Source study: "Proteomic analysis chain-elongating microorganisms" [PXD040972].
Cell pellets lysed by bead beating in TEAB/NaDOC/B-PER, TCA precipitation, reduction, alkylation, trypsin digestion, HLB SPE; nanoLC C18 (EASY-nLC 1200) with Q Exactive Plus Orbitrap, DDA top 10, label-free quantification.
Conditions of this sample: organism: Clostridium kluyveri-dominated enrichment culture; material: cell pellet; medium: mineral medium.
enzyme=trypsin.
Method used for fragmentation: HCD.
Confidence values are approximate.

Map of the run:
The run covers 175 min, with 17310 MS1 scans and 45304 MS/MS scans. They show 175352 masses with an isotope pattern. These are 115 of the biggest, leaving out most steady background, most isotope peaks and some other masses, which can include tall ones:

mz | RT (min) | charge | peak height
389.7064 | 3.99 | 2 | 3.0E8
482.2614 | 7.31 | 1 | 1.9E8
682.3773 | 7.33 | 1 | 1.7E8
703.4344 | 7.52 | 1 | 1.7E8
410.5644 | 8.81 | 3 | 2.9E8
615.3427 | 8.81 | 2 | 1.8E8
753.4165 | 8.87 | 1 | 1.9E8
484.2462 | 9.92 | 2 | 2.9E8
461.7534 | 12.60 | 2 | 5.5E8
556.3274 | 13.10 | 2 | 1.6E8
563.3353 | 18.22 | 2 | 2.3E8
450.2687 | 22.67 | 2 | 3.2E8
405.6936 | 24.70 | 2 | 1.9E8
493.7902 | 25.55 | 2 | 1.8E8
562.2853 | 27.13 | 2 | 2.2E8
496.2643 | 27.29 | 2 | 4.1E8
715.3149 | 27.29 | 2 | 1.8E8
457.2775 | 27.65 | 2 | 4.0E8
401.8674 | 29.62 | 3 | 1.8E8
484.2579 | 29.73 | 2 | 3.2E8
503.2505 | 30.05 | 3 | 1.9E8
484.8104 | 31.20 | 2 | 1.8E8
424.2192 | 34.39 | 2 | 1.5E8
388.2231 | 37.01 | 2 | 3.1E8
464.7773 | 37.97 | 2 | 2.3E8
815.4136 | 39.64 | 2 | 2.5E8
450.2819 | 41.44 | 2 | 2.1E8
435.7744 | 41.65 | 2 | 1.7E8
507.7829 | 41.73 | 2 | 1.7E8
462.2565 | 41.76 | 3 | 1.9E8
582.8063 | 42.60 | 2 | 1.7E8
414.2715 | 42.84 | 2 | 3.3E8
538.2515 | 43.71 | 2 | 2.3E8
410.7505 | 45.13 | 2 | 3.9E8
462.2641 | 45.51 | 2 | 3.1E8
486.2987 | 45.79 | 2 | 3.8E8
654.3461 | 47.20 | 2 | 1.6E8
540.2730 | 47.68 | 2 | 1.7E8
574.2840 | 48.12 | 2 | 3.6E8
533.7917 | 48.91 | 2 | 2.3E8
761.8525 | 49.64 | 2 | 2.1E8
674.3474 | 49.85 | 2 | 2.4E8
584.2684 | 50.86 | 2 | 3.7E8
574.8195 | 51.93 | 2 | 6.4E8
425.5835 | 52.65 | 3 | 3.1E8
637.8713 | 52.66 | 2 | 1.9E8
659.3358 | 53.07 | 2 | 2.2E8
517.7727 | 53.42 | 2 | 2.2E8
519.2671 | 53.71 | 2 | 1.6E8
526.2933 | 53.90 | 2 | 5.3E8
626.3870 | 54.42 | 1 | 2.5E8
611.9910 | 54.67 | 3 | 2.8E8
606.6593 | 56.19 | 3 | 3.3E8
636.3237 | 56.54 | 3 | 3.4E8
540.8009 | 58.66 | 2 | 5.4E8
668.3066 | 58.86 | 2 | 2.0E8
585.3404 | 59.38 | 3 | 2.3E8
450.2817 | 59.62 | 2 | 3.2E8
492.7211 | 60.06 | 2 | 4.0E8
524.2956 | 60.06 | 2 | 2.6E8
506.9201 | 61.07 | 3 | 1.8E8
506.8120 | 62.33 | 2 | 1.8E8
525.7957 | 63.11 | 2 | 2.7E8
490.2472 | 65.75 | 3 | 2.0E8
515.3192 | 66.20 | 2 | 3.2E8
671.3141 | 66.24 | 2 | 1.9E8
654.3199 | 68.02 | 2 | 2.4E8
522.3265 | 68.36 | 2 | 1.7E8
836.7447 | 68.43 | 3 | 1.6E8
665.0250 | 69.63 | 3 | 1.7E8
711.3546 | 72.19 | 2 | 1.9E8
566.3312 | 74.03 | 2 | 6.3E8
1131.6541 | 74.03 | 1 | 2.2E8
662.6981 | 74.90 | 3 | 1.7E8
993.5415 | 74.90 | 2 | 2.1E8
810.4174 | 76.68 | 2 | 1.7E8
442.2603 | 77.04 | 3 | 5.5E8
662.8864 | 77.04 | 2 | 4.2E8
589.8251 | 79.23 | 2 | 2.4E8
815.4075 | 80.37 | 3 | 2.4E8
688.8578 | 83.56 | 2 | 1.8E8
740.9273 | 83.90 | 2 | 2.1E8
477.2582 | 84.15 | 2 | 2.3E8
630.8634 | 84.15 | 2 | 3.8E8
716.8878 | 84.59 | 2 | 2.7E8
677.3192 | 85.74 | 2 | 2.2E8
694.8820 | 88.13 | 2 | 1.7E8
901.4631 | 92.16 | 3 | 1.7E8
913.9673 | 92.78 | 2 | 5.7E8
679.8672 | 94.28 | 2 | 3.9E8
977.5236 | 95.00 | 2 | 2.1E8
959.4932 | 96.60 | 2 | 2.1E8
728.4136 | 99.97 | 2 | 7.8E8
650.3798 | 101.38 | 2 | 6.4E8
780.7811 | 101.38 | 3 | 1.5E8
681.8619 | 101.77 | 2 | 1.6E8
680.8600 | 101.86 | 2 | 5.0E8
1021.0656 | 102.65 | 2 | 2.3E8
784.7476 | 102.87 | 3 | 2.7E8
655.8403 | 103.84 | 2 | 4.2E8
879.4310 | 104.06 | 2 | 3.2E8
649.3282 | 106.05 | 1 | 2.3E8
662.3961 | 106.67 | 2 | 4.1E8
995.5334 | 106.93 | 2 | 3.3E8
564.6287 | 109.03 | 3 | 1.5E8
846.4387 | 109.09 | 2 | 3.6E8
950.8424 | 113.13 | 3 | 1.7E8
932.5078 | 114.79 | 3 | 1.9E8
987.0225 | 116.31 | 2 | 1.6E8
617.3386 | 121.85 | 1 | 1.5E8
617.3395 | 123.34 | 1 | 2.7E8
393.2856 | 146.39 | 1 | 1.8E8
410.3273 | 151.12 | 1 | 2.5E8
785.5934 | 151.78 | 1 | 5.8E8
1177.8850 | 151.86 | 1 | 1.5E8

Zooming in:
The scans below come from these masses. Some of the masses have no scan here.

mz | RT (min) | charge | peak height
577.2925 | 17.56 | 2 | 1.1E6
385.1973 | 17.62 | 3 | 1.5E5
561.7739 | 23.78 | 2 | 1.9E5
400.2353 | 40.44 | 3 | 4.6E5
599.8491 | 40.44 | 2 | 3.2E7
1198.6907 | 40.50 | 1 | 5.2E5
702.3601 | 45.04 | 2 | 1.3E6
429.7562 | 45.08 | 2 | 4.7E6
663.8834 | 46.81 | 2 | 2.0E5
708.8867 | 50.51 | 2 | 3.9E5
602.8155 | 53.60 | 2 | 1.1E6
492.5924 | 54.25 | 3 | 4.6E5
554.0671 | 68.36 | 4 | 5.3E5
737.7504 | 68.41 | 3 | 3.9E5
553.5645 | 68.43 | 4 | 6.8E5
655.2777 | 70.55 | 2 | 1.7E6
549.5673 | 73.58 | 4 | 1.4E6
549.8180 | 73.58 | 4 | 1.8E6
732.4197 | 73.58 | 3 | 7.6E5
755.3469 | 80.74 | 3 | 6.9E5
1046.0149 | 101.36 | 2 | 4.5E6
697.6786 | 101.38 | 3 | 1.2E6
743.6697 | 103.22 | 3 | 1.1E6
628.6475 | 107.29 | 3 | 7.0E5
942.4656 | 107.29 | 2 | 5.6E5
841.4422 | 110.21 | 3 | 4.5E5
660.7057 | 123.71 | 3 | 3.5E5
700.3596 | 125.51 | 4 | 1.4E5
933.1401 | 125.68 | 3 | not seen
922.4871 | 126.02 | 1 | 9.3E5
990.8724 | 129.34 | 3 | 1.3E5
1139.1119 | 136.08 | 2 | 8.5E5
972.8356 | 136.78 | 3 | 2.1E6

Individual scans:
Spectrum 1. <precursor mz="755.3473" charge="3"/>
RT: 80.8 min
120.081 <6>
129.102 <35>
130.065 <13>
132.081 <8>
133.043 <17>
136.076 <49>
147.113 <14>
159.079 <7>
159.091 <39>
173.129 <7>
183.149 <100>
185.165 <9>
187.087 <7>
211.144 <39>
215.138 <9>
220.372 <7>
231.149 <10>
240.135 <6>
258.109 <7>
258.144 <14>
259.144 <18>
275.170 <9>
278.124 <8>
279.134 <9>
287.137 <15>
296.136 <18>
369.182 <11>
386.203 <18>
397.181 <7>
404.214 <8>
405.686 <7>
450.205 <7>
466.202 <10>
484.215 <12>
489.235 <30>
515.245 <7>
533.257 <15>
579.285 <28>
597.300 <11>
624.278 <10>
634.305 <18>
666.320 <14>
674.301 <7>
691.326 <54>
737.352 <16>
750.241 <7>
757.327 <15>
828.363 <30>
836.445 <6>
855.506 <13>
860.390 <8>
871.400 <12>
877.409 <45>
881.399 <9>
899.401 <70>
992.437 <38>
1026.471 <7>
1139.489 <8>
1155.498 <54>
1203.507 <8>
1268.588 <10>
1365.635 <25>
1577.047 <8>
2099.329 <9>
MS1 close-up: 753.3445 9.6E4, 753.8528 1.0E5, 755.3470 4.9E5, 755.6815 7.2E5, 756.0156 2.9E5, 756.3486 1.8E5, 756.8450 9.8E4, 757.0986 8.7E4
Possible sequences: {"SAHTSLC[+57.0215]AAPIYDWGTEEQK": 0.99}
Annotated peaks: 183.15 PI-CO internal; 899.40 b(9); 691.33 y(6); 1155.50 y(9); 136.08 imm(Y); 877.41 y(7); 159.09 imm(W); 211.14 PI internal; 992.44 y(8); 129.10 y(1)-H2O; 489.24 PIYD internal; 828.36 b(8); 579.29 b(6)-H2O; 1365.64 y(11); 634.31 y(5); 296.14 b(3); 386.20 y(3)-H2O; 133.04 imm(C(cam)); 757.33 b(7); 533.26 y(4); 258.14 y(2)-NH3; 147.11 y(1); 484.22 b(5); 597.30 b(6); 466.20 b(5)-H2O; 1268.59 y(10); 275.17 y(2); 881.40 b(9)-H2O; 860.39 y(7)-NH3; 278.12 b(3)-H2O; 404.21 y(3); 450.21 b(9)++; 515.25 y(4)-H2O; 258.11 EQ internal; 159.08 b(2); 674.30 y(6)-NH3; 397.18 b(4); 405.69 b(8)-H2O++; 240.14 AAP internal

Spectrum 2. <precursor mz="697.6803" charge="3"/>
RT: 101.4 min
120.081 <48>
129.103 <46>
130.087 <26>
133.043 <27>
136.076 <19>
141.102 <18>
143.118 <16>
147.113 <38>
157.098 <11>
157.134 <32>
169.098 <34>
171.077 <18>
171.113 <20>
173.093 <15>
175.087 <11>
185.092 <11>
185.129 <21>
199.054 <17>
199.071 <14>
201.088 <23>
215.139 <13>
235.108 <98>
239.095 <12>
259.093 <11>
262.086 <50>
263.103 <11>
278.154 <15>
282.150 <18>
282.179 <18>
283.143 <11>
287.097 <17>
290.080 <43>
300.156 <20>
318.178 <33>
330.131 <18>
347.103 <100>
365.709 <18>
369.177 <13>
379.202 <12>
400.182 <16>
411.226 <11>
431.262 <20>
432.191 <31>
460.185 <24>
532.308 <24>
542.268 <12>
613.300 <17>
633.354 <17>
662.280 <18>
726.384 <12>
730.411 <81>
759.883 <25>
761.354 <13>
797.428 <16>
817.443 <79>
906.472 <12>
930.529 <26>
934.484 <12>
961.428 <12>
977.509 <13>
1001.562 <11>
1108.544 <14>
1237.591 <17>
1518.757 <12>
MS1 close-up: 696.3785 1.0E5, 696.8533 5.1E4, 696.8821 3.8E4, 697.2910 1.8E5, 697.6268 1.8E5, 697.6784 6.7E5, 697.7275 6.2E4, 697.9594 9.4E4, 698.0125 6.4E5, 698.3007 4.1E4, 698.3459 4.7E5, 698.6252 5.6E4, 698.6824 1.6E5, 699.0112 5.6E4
Possible sequences: {"C[+57.0215]EGIIPALESSHALAYTMK": 0.99}
Annotated peaks: 347.10 b(3); 262.09 a(2); 129.10 y(1)-H2O; 290.08 b(2); 147.11 y(1); 432.19 a(4); 133.04 a(1); 130.09 y(1)-NH3; 759.88 y(14)++; 460.19 b(4); 300.16 EGI internal; 136.08 imm(Y); 1237.59 y(11); 613.30 y(5); 797.43 y(7); 278.15 y(2); 1108.54 y(10); 542.27 y(4); 379.20 y(3); 1518.76 y(14); 934.48 y(8); 726.38 y(6); 411.23 PALE internal

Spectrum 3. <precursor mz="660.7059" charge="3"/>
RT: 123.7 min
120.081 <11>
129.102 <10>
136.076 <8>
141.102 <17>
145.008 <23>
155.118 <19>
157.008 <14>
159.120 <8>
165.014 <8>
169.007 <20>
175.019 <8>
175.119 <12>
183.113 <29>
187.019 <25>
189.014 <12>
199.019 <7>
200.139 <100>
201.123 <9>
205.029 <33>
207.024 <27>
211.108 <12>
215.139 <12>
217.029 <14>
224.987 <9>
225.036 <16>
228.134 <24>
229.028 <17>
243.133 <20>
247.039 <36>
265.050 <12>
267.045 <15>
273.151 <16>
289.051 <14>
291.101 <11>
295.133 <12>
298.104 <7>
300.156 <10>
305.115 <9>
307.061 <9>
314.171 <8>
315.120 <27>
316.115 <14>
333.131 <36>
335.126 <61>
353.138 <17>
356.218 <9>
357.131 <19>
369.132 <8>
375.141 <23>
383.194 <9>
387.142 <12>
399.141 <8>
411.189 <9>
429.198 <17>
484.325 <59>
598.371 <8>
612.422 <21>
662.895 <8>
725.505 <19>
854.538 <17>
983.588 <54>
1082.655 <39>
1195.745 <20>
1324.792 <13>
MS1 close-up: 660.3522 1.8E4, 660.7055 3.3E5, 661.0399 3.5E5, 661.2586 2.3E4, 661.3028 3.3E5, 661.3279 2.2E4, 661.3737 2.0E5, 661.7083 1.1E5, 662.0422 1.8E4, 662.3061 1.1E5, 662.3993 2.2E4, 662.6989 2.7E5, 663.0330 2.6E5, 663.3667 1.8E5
Possible sequences: {"NLEDALELVEELKPLVR": 0.99}
Annotated peaks: 200.14 a(2); 484.33 y(4); 983.59 y(8); 1082.66 y(9); 228.13 b(2); 612.42 y(5); 1195.75 y(10); 725.51 y(6); 429.20 LEDA internal; 854.54 y(7); 316.12 EDA internal; 1324.79 y(11); 175.12 y(1); 211.11 b(2)-NH3; 300.16 DAL internal; 356.22 LEL internal; 598.37 y(10)++; 662.90 y(11)++; 314.17 ALE internal; 298.10 EDA-H2O internal

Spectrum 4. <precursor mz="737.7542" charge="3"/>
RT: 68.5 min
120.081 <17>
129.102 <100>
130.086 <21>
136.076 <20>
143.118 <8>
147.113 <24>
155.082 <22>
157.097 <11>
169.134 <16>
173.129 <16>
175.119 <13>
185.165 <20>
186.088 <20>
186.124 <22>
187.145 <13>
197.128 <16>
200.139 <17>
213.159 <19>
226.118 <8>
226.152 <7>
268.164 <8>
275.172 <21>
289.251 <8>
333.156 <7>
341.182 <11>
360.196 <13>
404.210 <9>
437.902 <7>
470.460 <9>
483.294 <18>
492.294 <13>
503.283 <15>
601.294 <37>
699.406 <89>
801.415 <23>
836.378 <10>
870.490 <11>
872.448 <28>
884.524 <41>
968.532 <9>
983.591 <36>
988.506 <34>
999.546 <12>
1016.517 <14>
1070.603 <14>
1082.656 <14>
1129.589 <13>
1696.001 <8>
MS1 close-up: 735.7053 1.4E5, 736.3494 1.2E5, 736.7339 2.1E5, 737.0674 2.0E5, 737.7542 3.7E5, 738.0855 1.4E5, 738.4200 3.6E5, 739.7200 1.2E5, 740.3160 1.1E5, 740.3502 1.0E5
Possible sequences: {"VLM[+15.9949]INKDEGLVVGKPVVEGAK": 0.99}
Annotated peaks: 129.10 y(1)-H2O; 699.41 y(7); 884.52 y(9); 983.59 y(10); 147.11 y(1); 186.12 GK internal; 275.17 y(3); 130.09 y(1)-NH3; 185.17 a(2); 213.16 b(2); 483.29 y(10)-H2O++; 200.14 y(2)-H2O; 169.13 PV-CO internal; 197.13 PV internal; 503.28 y(5); 1016.52 b(9); 1082.66 y(11); 1129.59 b(10); 492.29 y(10)++; 360.20 b(3); 157.10 VG internal; 404.21 y(4)

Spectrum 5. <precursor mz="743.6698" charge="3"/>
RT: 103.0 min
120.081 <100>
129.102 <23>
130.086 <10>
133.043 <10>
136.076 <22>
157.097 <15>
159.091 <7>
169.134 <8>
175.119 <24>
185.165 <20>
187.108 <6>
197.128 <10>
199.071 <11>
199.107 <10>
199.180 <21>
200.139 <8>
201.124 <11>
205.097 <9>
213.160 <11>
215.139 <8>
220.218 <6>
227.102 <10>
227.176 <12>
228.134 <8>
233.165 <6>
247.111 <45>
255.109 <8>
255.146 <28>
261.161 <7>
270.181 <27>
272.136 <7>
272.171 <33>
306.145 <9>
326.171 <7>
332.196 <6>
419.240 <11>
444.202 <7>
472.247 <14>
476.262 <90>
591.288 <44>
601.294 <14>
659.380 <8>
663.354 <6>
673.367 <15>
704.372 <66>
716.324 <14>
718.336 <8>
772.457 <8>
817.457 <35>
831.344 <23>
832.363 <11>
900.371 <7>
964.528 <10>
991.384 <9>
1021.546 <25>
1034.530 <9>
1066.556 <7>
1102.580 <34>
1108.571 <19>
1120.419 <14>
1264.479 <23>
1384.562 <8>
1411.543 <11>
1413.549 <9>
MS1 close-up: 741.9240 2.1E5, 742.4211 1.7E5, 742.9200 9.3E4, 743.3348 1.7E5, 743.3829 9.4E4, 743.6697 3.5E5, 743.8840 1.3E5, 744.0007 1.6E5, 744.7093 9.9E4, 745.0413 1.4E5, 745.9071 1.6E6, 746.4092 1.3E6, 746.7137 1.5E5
Possible sequences: {"DRLSEDDC[+57.0215]ESGFLLDGFPR at M+1": 0.99}
Annotated peaks: 120.08 imm(F); 476.26 y(4); 704.37 y(6); 591.29 y(5); 817.46 y(7); 272.17 y(2); 255.15 y(2)-NH3; 1021.55 y(9); 175.12 y(1); 831.34 b(7); 1264.48 b(11); 199.18 LL-CO internal; 1108.57 y(10); 472.25 b(4); 1120.42 b(9); 716.32 b(6); 601.29 b(5); 227.18 LL internal; 419.24 y(3); 201.12 LS internal; 1411.54 b(12); 964.53 y(8); 133.04 imm(C(cam)); 991.38 b(8); 205.10 GF internal; 255.11 b(2)-NH3; 272.14 b(2); 261.16 FL internal; 233.17 FL-CO internal

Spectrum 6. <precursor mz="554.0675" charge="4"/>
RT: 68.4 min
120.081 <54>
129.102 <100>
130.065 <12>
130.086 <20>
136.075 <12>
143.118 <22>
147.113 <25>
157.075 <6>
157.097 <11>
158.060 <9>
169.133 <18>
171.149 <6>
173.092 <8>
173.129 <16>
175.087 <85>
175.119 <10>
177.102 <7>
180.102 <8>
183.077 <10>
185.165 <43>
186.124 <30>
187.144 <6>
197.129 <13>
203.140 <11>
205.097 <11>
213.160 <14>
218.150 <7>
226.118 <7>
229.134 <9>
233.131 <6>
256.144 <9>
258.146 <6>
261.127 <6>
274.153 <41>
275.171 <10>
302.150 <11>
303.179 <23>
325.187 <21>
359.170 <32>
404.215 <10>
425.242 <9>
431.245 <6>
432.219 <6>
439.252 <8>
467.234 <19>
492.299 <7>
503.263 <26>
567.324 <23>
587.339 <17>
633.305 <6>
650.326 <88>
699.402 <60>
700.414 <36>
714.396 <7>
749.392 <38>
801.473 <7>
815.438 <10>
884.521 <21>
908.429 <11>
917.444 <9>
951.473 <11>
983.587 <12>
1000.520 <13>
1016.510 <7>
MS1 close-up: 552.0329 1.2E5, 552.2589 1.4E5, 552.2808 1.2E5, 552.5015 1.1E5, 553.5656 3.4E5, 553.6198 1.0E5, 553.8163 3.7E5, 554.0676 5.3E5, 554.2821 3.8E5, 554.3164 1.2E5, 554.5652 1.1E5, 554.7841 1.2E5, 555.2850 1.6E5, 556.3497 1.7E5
Possible sequences: {"VLM[+15.9949]INKDEGLVVGKPVVEGAK at M+2": 0.90}
Annotated peaks: 129.10 y(1)-H2O; 699.40 y(7); 185.17 a(2); 147.11 y(1); 884.52 y(9); 130.09 y(1)-NH3; 213.16 b(2); 983.59 y(10); 404.22 y(4); 275.17 y(3); 1016.51 b(9); 218.15 y(2); 492.30 y(10)++; 258.15 y(3)-NH3

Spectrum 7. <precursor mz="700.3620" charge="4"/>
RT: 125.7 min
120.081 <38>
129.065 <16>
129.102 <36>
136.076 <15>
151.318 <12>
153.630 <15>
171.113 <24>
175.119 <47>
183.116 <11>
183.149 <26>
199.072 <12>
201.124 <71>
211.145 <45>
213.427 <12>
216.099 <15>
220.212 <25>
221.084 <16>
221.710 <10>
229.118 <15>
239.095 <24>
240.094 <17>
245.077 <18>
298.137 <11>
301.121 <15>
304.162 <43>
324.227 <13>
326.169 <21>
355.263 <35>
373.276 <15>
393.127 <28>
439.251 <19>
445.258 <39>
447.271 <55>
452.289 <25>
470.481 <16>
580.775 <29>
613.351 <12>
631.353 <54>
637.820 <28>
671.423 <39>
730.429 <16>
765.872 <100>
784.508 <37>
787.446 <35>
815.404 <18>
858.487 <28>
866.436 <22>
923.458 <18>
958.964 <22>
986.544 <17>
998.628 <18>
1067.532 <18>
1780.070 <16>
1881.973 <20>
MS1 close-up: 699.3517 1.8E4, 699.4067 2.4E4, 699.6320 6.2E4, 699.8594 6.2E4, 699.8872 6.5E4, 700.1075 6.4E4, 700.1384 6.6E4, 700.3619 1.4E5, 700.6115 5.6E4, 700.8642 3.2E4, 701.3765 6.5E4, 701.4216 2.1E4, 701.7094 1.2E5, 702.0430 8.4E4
Possible sequences: {"DLPLIQSLADTVGAELGC[+57.0215]SRPVAEER at M+2": 0.90}
Annotated peaks: 765.87 y(14)++; 201.12 a(2); 175.12 y(1); 304.16 y(2); 580.78 y(10)++; 452.29 PLIQ internal; 958.96 y(18)++; 326.17 b(3); 439.25 b(4); 923.46 y(17)++; 815.40 y(15)++; 229.12 b(2); 324.23 LPL internal

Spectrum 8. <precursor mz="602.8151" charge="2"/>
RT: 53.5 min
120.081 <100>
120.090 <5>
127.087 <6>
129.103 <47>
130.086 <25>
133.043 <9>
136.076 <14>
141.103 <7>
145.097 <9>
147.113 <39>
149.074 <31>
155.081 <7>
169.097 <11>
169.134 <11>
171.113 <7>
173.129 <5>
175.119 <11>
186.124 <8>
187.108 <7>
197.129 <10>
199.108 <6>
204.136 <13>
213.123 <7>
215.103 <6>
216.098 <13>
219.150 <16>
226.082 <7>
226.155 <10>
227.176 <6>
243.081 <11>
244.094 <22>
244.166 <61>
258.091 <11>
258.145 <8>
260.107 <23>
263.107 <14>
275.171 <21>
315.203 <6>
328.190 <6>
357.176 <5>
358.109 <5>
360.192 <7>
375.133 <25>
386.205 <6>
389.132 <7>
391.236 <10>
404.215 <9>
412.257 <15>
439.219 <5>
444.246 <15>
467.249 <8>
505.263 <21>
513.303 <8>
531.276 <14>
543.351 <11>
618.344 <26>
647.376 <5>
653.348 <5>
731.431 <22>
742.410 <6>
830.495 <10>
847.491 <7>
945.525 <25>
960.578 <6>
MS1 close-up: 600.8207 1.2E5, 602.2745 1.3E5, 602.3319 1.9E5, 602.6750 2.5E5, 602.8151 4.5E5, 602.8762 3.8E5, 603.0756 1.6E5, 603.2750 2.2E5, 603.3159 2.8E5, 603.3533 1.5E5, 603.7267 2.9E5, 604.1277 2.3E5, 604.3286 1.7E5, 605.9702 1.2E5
Possible sequences: {"MQDVILTEAGK": 0.99}
Annotated peaks: 129.10 y(1)-H2O; 147.11 y(1); 618.34 y(6); 375.13 b(3); 130.09 y(1)-NH3; 945.53 y(9); 260.11 b(2); 731.43 y(7); 505.26 y(5); 275.17 y(3); 204.14 y(2); 243.08 b(2)-NH3; 830.50 y(8); 404.22 y(4); 258.15 y(3)-NH3; 186.12 y(2)-H2O; 187.11 y(2)-NH3; 328.19 DVI internal; 386.21 y(4)-H2O; 358.11 b(3)-NH3

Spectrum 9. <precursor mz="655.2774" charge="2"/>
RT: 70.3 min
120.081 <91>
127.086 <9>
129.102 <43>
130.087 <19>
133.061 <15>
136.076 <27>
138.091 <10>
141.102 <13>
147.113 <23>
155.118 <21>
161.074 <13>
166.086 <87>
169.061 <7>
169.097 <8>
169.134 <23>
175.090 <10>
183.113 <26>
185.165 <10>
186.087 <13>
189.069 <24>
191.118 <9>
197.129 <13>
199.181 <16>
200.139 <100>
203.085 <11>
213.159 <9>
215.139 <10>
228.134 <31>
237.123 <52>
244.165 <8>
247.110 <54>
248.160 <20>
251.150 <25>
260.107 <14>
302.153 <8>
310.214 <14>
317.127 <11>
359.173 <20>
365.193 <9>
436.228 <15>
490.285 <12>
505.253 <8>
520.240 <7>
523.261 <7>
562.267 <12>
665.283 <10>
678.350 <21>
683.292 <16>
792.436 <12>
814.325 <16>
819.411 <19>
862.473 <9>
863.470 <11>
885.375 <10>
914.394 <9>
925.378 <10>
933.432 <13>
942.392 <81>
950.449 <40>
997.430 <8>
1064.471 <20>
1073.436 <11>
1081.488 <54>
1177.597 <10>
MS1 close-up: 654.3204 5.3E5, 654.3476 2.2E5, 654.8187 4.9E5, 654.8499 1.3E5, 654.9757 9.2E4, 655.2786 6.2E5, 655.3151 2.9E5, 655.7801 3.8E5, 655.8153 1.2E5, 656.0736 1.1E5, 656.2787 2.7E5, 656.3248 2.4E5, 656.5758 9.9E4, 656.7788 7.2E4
Possible sequences: {"LHNASC[+57.0215]MAGMAF": 0.99}
Annotated peaks: 120.08 imm(F); 166.09 y(1); 942.39 b(9); 237.12 y(2); 251.15 b(2); 683.29 b(6); 814.33 b(7); 436.23 b(4); 260.11 MAG internal; 1073.44 b(10); 665.28 b(6)-H2O; 885.38 b(8); 365.19 b(3); 914.39 a(9); 505.25 b(5)-H2O; 523.26 b(5)

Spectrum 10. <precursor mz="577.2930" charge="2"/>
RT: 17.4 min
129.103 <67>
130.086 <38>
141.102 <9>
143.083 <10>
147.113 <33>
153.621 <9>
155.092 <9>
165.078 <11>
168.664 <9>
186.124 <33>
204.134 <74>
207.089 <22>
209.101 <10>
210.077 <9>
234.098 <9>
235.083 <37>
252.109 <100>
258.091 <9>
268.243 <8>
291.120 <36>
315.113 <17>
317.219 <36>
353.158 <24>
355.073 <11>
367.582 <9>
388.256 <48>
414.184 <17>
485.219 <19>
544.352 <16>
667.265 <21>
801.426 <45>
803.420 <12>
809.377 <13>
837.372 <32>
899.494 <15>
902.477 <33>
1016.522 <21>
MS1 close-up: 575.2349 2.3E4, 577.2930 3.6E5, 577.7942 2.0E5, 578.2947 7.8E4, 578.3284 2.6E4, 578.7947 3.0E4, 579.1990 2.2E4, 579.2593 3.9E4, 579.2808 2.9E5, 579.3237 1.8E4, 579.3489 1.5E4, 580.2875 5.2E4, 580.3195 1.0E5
Possible sequences: {"HNTPC[+57.0215]GVALGK": 0.99}
Annotated peaks: 252.11 b(2); 204.13 y(2); 129.10 y(1)-H2O; 388.26 y(4); 801.43 y(8); 130.09 y(1)-NH3; 235.08 b(2)-NH3; 317.22 y(3); 186.12 y(2)-H2O; 902.48 y(9); 147.11 y(1); 837.37 b(8); 353.16 b(3); 667.27 b(6); 1016.52 y(10); 485.22 PC[+57.0215]GVA internal; 414.18 PC[+57.0215]GV internal; 315.11 PC[+57.0215]G internal; 544.35 y(6); 809.38 a(8); 258.09 PC[+57.0215] internal; 234.10 b(2)-H2O

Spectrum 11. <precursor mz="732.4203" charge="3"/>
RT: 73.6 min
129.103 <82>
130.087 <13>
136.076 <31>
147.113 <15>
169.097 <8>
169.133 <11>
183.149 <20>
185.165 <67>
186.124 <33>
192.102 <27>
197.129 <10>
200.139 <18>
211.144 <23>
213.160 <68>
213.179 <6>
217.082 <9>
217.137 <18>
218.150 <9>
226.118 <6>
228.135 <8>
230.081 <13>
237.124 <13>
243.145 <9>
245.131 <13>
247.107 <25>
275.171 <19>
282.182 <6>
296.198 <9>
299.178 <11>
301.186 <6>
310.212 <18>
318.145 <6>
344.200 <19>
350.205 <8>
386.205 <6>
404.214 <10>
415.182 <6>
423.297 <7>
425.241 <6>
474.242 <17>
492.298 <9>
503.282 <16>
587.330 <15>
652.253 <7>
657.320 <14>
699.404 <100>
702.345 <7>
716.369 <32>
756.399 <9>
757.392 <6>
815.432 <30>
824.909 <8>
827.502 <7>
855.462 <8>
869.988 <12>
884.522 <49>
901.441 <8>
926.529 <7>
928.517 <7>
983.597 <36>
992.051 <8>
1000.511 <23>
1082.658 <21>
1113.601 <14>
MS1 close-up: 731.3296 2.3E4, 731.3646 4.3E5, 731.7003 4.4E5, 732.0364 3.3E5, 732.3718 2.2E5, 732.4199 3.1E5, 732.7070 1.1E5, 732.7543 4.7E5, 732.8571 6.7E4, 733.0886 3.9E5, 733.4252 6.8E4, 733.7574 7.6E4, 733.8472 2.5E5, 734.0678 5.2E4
Against scan 4, this peptide measures about 16.00 Da lighter. Shared peaks include scan 4's y(3), y(4), y(5), y(7), y(9), y(10), y(10)++ and y(11). Moved by the same mass: scan 4's b(3) to 344.20, b(9) to 1000.51, b(10) to 1113.60.
Possible sequences: {"VLMINKDEGLVVGKPVVEGAK": 0.99}
Annotated peaks: 699.40 y(7); 129.10 y(1)-H2O; 213.16 b(2); 185.17 a(2); 884.52 y(9); 983.60 y(10); 186.12 GK internal; 1000.51 b(9); 1082.66 y(11); 275.17 y(3); 344.20 b(3); 200.14 y(2)-H2O; 217.14 LM-CO internal; 503.28 y(5); 147.11 y(1); 1113.60 b(10); 245.13 LM internal; 130.09 y(1)-NH3; 869.99 y(17)++; 169.13 PV-CO internal; 404.21 y(4); 197.13 PV internal; 218.15 y(2); 492.30 y(10)++; 243.15 NK internal; 296.20 PVV internal; 992.05 y(19)++; 228.14 IN internal; 350.21 y(7)++; 926.53 y(18)++; 827.50 y(8); 425.24 PVVE internal; 386.21 y(4)-H2O; 415.18 DEGL internal

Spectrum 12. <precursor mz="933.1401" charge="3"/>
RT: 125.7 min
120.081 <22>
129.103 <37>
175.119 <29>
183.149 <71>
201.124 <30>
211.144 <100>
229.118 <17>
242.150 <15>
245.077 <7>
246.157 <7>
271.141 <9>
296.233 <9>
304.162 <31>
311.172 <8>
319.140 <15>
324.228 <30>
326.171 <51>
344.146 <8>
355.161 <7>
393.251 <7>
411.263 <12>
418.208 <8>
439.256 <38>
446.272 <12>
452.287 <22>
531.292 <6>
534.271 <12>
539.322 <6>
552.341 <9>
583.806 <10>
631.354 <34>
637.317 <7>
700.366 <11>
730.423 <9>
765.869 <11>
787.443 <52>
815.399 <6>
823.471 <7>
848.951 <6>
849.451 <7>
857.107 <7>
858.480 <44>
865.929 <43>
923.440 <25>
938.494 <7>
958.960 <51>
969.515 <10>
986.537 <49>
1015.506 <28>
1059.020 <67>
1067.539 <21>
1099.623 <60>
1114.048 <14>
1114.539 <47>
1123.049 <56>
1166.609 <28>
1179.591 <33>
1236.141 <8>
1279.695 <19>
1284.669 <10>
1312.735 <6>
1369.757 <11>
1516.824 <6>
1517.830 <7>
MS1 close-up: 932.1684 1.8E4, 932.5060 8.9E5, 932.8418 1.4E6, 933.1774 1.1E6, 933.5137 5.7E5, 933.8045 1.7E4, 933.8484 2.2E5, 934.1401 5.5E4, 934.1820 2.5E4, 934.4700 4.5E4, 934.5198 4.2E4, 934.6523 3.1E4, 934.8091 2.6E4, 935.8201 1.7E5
Possible sequences: {"DLPLIQSLADTVGAELGC[+57.0215]SRPVAEER at M+1": 0.99}
Annotated peaks: 211.14 LP internal; 183.15 LP-CO internal; 1059.02 y(20)++; 1123.05 y(21)++; 958.96 y(18)++; 326.17 b(3); 1114.54 y(21)-NH3++; 865.93 y(16)++; 439.26 b(4); 1179.59 y(22)++; 304.16 y(2); 201.12 a(2); 324.23 LPL internal; 175.12 y(1); 1015.51 y(19)++; 923.44 y(17)++; 452.29 PLIQ internal; 229.12 b(2); 242.15 IQ internal; 1114.05 y(21)-H2O++; 411.26 a(4); 700.37 y(6); 765.87 y(14)++; 1284.67 y(24)++; 552.34 b(5); 1236.14 y(23)++; 637.32 y(11)++; 539.32 PLIQS internal; 815.40 y(15)++

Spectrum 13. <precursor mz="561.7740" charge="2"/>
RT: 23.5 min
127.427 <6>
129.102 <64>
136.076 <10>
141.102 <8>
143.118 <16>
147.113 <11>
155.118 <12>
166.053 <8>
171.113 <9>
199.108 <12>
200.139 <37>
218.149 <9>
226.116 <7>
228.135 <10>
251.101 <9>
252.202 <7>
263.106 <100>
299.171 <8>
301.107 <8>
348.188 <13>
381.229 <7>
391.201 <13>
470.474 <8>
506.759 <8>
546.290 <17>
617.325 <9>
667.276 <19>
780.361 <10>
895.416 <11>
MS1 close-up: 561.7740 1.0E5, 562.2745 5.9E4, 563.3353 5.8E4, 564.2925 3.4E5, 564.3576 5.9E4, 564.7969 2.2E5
Possible sequences: {"NIDYAPTNSK": 0.99}
Annotated peaks: 129.10 y(1)-H2O; 200.14 a(2); 546.29 y(5); 348.19 y(3); 895.42 y(8); 147.11 y(1); 228.14 b(2); 136.08 imm(Y); 617.33 y(6)

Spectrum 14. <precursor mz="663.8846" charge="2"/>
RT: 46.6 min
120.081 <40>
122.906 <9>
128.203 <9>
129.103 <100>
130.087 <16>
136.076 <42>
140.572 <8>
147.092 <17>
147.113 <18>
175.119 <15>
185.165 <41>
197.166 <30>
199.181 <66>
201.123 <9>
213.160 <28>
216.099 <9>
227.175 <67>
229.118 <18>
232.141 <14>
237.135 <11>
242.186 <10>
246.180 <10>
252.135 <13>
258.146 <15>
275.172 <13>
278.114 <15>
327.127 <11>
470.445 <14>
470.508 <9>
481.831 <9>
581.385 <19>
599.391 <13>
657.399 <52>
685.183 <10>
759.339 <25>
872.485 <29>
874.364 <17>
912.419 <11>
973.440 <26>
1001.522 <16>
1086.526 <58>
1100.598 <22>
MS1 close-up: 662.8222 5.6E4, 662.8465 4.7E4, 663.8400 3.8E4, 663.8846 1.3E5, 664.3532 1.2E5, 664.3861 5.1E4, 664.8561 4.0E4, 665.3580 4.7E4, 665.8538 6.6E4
Possible sequences: {"LLVESQPATIQK": 0.99}
Annotated peaks: 129.10 y(1)-H2O; 227.18 b(2); 199.18 a(2); 657.40 y(6); 872.49 y(8); 1100.60 y(10); 147.11 y(1); 130.09 y(1)-NH3; 1001.52 y(9); 258.15 y(2)-NH3; 275.17 y(2)

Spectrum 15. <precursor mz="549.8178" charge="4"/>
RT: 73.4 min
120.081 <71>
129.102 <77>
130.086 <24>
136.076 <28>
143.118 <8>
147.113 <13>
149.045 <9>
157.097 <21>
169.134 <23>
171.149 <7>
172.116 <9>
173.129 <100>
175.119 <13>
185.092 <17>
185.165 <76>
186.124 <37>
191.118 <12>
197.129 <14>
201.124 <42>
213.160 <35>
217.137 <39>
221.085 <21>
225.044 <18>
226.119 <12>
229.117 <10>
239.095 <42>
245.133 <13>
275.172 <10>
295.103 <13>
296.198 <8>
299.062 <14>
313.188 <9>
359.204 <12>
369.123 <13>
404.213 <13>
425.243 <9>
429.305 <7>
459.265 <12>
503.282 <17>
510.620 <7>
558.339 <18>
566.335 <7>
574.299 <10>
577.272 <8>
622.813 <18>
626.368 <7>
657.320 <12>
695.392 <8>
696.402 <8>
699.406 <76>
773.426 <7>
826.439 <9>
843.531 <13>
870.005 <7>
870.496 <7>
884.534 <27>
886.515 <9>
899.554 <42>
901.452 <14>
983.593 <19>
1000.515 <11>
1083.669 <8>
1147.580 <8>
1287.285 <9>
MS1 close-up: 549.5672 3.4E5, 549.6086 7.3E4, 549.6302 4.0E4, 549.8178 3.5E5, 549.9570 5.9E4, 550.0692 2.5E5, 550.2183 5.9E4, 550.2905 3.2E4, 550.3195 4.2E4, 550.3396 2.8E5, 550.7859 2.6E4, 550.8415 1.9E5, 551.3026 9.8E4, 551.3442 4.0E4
Possible sequences: {"VLMINKDEGLVVGKPVVEGAK at M+1": 0.99}
Annotated peaks: 129.10 y(1)-H2O; 185.17 a(2); 699.41 y(7); 201.12 y(2)-NH3; 213.16 b(2); 884.53 y(9); 130.09 y(1)-NH3; 983.59 y(10); 503.28 y(5); 147.11 y(1); 404.21 y(4); 1000.52 b(9); 275.17 y(3); 425.24 PVVE internal; 296.20 PVV internal

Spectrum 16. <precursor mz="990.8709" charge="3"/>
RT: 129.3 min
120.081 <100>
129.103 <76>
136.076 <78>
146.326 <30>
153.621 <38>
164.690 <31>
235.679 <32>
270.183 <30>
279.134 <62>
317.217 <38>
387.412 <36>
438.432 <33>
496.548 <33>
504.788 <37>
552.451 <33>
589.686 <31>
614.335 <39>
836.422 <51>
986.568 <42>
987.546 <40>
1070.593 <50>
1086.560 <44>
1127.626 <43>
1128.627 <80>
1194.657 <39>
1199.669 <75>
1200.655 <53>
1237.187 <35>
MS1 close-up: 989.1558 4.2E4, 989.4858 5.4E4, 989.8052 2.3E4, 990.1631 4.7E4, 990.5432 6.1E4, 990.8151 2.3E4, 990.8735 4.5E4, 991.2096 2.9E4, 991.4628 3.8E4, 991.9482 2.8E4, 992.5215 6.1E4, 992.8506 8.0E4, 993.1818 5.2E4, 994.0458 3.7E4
Possible sequences: {"LMGKEEGILVGISSGANIAAAIQVAEELGK at M+2": 0.45, "LMGKEEGILVGISSGAN[+0.9840]IAAAIQVAEELGK at M+1": 0.15}
The 1 Da shift has two readings: isotope or deamidation.
Annotated peaks (first sequence): 1128.63 y(11); 129.10 y(1)-H2O; 1199.67 y(12); 1070.59 b(10); 1127.63 b(11); 986.57 y(9); 317.22 y(3); 270.18 LVG internal

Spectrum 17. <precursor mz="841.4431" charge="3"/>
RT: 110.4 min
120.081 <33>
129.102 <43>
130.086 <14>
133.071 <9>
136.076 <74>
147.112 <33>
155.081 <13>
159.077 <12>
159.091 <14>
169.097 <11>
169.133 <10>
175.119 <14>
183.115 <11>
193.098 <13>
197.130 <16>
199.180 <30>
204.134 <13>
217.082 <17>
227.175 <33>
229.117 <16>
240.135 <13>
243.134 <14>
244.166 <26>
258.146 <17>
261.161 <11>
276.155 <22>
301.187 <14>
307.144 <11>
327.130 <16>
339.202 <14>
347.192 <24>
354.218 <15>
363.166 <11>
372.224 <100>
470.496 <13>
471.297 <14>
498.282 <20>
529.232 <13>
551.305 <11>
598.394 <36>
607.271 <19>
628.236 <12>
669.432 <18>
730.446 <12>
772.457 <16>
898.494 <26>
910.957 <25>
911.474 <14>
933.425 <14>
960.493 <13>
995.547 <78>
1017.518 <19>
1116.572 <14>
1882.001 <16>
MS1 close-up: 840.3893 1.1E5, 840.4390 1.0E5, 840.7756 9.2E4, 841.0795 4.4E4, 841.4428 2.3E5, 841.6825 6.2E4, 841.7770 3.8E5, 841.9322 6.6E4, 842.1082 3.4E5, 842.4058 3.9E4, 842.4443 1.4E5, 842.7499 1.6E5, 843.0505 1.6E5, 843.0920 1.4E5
Possible sequences: {"ILIDEGSLQC[+57.0215]AVIDPGGDAPQIIK": 0.90}
Annotated peaks: 995.55 y(10); 129.10 y(1)-H2O; 598.39 y(5); 227.18 b(2); 147.11 y(1); 199.18 a(2); 898.49 y(9); 498.28 y(10)++; 669.43 y(6); 258.15 GSL internal; 327.13 DPGG internal; 1882.00 y(18); 130.09 y(1)-NH3; 339.20 PQI internal; 240.14 GSL-H2O internal

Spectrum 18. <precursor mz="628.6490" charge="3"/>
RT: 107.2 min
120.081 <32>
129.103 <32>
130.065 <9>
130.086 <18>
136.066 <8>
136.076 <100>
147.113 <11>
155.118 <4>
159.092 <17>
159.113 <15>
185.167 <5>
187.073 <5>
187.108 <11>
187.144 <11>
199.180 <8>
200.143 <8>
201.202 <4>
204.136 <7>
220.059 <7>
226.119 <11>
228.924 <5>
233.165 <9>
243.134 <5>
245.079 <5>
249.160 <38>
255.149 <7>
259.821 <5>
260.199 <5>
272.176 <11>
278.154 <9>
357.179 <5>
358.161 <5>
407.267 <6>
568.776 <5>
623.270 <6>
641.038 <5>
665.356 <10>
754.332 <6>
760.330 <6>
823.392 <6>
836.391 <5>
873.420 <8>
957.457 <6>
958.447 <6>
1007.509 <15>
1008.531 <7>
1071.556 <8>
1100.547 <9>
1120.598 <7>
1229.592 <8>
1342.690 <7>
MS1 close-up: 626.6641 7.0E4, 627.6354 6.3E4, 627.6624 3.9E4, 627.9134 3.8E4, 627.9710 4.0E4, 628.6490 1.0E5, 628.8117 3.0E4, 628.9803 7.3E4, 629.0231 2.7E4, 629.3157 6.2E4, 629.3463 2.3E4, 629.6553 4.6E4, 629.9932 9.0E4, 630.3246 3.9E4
Possible sequences: {"YLDEDKLNEVEEFLK": 0.85}
Annotated peaks: 136.08 imm(Y); 249.16 a(2); 129.10 y(1)-H2O; 120.08 imm(F); 130.09 y(1)-NH3; 1007.51 y(8); 147.11 y(1); 665.36 y(5); 204.14 y(3)++; 1120.60 y(9); 407.27 y(3); 245.08 DE internal; 357.18 LNE internal; 358.16 LDE internal; 260.20 y(2)

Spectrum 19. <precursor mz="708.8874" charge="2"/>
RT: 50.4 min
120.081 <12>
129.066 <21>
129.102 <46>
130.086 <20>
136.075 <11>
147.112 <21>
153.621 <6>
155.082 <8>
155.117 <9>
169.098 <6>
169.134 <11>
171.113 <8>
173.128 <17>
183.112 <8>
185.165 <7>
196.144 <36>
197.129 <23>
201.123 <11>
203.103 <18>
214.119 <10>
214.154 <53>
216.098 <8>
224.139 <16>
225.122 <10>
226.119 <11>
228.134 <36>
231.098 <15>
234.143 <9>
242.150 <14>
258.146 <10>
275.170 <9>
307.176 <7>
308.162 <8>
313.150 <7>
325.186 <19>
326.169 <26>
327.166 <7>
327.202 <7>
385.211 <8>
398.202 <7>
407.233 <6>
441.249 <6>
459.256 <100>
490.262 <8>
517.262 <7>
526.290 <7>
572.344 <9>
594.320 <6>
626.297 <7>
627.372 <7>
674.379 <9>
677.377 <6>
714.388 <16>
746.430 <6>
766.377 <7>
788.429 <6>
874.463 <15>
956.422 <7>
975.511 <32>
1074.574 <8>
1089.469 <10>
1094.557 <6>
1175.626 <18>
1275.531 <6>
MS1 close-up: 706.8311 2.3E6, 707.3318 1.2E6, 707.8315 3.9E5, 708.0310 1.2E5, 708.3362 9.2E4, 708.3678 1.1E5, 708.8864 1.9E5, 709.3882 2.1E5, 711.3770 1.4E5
Possible sequences: {"QITVTSTNLPGASK": 0.99}
Annotated peaks: 459.26 y(5); 214.15 a(2); 129.10 y(1)-H2O; 228.13 NL internal; 975.51 y(10); 326.17 b(3)-NH3; 129.07 GA internal; 147.11 y(1); 130.09 y(1)-NH3; 325.19 b(3)-H2O; 1175.63 y(12); 173.13 TV-CO internal; 224.14 b(2)-H2O; 874.46 y(9); 242.15 b(2); 226.12 PGA internal; 201.12 TV internal; 225.12 b(2)-NH3; 572.34 y(6); 234.14 y(2); 183.11 TV-H2O internal; 1074.57 y(11); 216.10 TN internal; 385.21 y(8)-H2O++; 155.08 PG internal; 313.15 PGAS internal; 526.29 b(5)-NH3; 441.25 y(5)-H2O

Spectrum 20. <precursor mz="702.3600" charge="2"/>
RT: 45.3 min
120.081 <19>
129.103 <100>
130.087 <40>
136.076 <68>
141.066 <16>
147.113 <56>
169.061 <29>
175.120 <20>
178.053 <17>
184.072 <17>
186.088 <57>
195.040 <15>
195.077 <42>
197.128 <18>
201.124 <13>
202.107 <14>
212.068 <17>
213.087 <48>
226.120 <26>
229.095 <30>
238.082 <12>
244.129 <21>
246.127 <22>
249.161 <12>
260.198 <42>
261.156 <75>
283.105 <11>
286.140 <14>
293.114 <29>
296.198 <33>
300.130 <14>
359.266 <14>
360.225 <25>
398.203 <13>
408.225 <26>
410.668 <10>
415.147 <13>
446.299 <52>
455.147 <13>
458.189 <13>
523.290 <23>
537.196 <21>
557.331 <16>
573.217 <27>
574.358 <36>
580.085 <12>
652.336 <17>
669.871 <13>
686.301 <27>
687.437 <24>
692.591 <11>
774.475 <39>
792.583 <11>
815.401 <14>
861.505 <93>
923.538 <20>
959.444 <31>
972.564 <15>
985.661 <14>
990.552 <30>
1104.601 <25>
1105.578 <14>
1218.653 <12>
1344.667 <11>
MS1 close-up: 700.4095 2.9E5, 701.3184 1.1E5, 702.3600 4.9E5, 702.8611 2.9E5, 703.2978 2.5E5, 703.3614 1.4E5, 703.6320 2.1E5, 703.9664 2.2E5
Possible sequences: {"ANNNESSIQSVIK": 0.99}
Annotated peaks: 129.10 y(1)-H2O; 861.51 y(8); 186.09 b(2); 147.11 y(1); 446.30 y(4); 260.20 y(2); 130.09 y(1)-NH3; 774.48 y(7); 574.36 y(5); 990.55 y(9); 169.06 b(2)-NH3; 1104.60 y(10); 687.44 y(6); 557.33 y(5)-NH3; 359.27 y(3); 300.13 b(3); 283.11 b(3)-NH3

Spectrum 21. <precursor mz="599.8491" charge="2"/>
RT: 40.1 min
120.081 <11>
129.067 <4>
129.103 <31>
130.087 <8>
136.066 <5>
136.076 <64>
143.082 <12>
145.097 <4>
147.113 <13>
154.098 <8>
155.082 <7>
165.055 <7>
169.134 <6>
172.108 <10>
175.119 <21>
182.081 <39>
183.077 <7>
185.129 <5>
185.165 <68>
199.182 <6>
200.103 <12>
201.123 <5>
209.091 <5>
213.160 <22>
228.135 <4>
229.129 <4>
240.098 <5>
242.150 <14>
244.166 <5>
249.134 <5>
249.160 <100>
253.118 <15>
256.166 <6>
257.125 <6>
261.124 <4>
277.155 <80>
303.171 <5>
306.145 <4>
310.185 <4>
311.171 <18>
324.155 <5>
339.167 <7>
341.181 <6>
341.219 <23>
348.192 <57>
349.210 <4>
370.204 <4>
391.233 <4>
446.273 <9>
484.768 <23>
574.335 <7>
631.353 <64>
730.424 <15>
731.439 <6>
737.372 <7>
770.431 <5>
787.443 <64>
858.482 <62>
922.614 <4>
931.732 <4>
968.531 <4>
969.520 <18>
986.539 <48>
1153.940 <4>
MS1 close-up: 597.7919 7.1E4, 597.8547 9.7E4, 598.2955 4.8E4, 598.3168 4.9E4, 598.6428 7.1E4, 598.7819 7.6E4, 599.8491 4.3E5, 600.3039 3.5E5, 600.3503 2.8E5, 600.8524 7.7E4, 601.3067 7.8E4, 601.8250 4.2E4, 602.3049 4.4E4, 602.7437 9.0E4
Possible sequences: {"VIQAGVGQSLAR": 0.99}
Annotated peaks: 185.17 a(2); 631.35 y(6); 787.44 y(8); 858.48 y(9); 986.54 y(10); 484.77 y(10)-H2O++; 341.22 b(3); 213.16 b(2); 175.12 y(1); 969.52 y(10)-NH3; 730.42 y(7); 242.15 IQ internal; 200.10 QA internal; 172.11 QA-CO internal; 446.27 y(4); 574.34 y(5); 257.13 QAG internal; 201.12 SL internal; 185.13 LA internal; 968.53 y(10)-H2O; 129.07 AG internal; 228.14 AGV internal; 229.13 y(2)-NH3

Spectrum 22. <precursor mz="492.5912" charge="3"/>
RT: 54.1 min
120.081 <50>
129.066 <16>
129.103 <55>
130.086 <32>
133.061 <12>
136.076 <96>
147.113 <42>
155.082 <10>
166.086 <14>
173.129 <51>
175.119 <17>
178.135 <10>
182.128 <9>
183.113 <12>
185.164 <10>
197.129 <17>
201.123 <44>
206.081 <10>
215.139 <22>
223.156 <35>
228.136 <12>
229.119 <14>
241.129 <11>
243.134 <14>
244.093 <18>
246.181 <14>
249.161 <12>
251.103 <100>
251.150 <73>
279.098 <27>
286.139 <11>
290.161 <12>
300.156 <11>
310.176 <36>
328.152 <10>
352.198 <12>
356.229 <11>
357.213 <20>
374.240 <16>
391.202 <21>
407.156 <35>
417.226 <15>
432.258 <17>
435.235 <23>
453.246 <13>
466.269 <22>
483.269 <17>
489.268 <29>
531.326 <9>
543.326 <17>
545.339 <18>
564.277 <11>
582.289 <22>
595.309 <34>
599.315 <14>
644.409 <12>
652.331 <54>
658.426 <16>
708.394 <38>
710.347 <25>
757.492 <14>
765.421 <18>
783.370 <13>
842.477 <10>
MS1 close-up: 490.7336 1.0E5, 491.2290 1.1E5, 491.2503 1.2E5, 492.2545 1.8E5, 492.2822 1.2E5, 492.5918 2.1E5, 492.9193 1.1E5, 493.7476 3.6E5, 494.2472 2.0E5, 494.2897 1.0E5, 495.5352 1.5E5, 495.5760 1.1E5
Possible sequences: {"HLTTEQIYDQVK at M+1": 0.99}
Annotated peaks: 136.08 imm(Y); 251.15 b(2); 129.10 y(1)-H2O; 652.33 y(5); 147.11 y(1); 407.16 YDQ internal; 223.16 a(2); 130.09 y(1)-NH3; 489.27 y(4); 710.35 b(6); 435.24 b(4)-H2O; 582.29 b(5); 357.21 y(3)-NH3; 765.42 y(6); 374.24 y(3); 246.18 y(2); 453.25 b(4); 352.20 b(3); 356.23 y(3)-H2O; 564.28 b(5)-H2O

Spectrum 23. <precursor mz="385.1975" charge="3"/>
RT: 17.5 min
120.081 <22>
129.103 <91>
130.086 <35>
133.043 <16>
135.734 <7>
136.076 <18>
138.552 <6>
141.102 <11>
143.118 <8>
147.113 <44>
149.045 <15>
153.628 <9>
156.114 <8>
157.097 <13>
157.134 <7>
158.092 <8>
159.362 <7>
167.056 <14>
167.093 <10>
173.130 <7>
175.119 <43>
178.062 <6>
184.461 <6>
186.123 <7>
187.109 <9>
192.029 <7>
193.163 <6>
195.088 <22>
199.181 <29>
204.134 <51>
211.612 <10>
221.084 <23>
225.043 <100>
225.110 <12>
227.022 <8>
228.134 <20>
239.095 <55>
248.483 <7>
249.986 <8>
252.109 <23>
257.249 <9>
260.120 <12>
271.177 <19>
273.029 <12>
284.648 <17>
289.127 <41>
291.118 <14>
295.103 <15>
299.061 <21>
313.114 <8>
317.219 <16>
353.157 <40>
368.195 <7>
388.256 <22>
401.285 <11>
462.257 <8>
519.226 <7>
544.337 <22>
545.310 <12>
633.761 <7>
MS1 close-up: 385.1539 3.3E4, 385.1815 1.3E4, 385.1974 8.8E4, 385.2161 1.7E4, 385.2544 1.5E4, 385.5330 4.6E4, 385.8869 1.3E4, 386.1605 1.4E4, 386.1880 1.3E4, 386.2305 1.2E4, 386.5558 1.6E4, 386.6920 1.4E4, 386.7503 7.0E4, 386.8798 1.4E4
The same neutral mass as scan 10, in a different charge state and at about the same time. Recurring here: scan 10's b(2), b(3), y(1), y(2), y(3) and y(4).
Possible sequences: {"HNTPC[+57.0215]GVALGK": 0.99}
Annotated peaks: 129.10 y(1)-H2O; 204.13 y(2); 147.11 y(1); 353.16 b(3); 130.09 y(1)-NH3; 252.11 b(2); 388.26 y(4); 228.13 GVA internal; 133.04 imm(C(cam)); 317.22 y(3); 187.11 y(2)-NH3; 186.12 y(2)-H2O

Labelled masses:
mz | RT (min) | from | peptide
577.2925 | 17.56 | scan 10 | HNTPC[+57.0215]GVALGK
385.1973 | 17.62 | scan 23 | HNTPC[+57.0215]GVALGK
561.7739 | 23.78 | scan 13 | NIDYAPTNSK
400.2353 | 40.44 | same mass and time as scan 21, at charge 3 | VIQAGVGQSLAR
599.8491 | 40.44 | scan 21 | VIQAGVGQSLAR
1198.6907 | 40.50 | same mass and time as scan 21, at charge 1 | VIQAGVGQSLAR
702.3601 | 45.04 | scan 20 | ANNNESSIQSVIK
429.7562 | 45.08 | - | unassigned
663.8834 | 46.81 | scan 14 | LLVESQPATIQK
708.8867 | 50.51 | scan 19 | QITVTSTNLPGASK
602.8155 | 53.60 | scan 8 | MQDVILTEAGK
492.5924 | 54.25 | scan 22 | HLTTEQIYDQVK at M+1
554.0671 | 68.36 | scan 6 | VLM[+15.9949]INKDEGLVVGKPVVEGAK at M+2
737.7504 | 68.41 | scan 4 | VLM[+15.9949]INKDEGLVVGKPVVEGAK
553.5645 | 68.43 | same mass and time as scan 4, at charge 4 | VLM[+15.9949]INKDEGLVVGKPVVEGAK
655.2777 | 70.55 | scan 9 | LHNASC[+57.0215]MAGMAF
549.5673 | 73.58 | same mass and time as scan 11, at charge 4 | VLMINKDEGLVVGKPVVEGAK
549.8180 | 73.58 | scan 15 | VLMINKDEGLVVGKPVVEGAK at M+1
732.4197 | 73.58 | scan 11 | VLMINKDEGLVVGKPVVEGAK
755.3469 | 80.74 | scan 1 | SAHTSLC[+57.0215]AAPIYDWGTEEQK
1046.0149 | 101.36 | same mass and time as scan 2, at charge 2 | C[+57.0215]EGIIPALESSHALAYTMK
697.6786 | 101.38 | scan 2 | C[+57.0215]EGIIPALESSHALAYTMK
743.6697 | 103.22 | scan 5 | DRLSEDDC[+57.0215]ESGFLLDGFPR at M+1
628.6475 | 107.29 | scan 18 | YLDEDKLNEVEEFLK
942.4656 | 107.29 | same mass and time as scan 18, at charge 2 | YLDEDKLNEVEEFLK
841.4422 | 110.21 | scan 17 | ILIDEGSLQC[+57.0215]AVIDPGGDAPQIIK
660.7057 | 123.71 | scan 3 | NLEDALELVEELKPLVR
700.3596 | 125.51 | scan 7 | DLPLIQSLADTVGAELGC[+57.0215]SRPVAEER at M+2
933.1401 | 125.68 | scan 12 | DLPLIQSLADTVGAELGC[+57.0215]SRPVAEER at M+1
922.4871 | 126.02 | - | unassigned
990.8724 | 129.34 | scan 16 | LMGKEEGILVGISSGANIAAAIQVAEELGK at M+2 (only a guess)
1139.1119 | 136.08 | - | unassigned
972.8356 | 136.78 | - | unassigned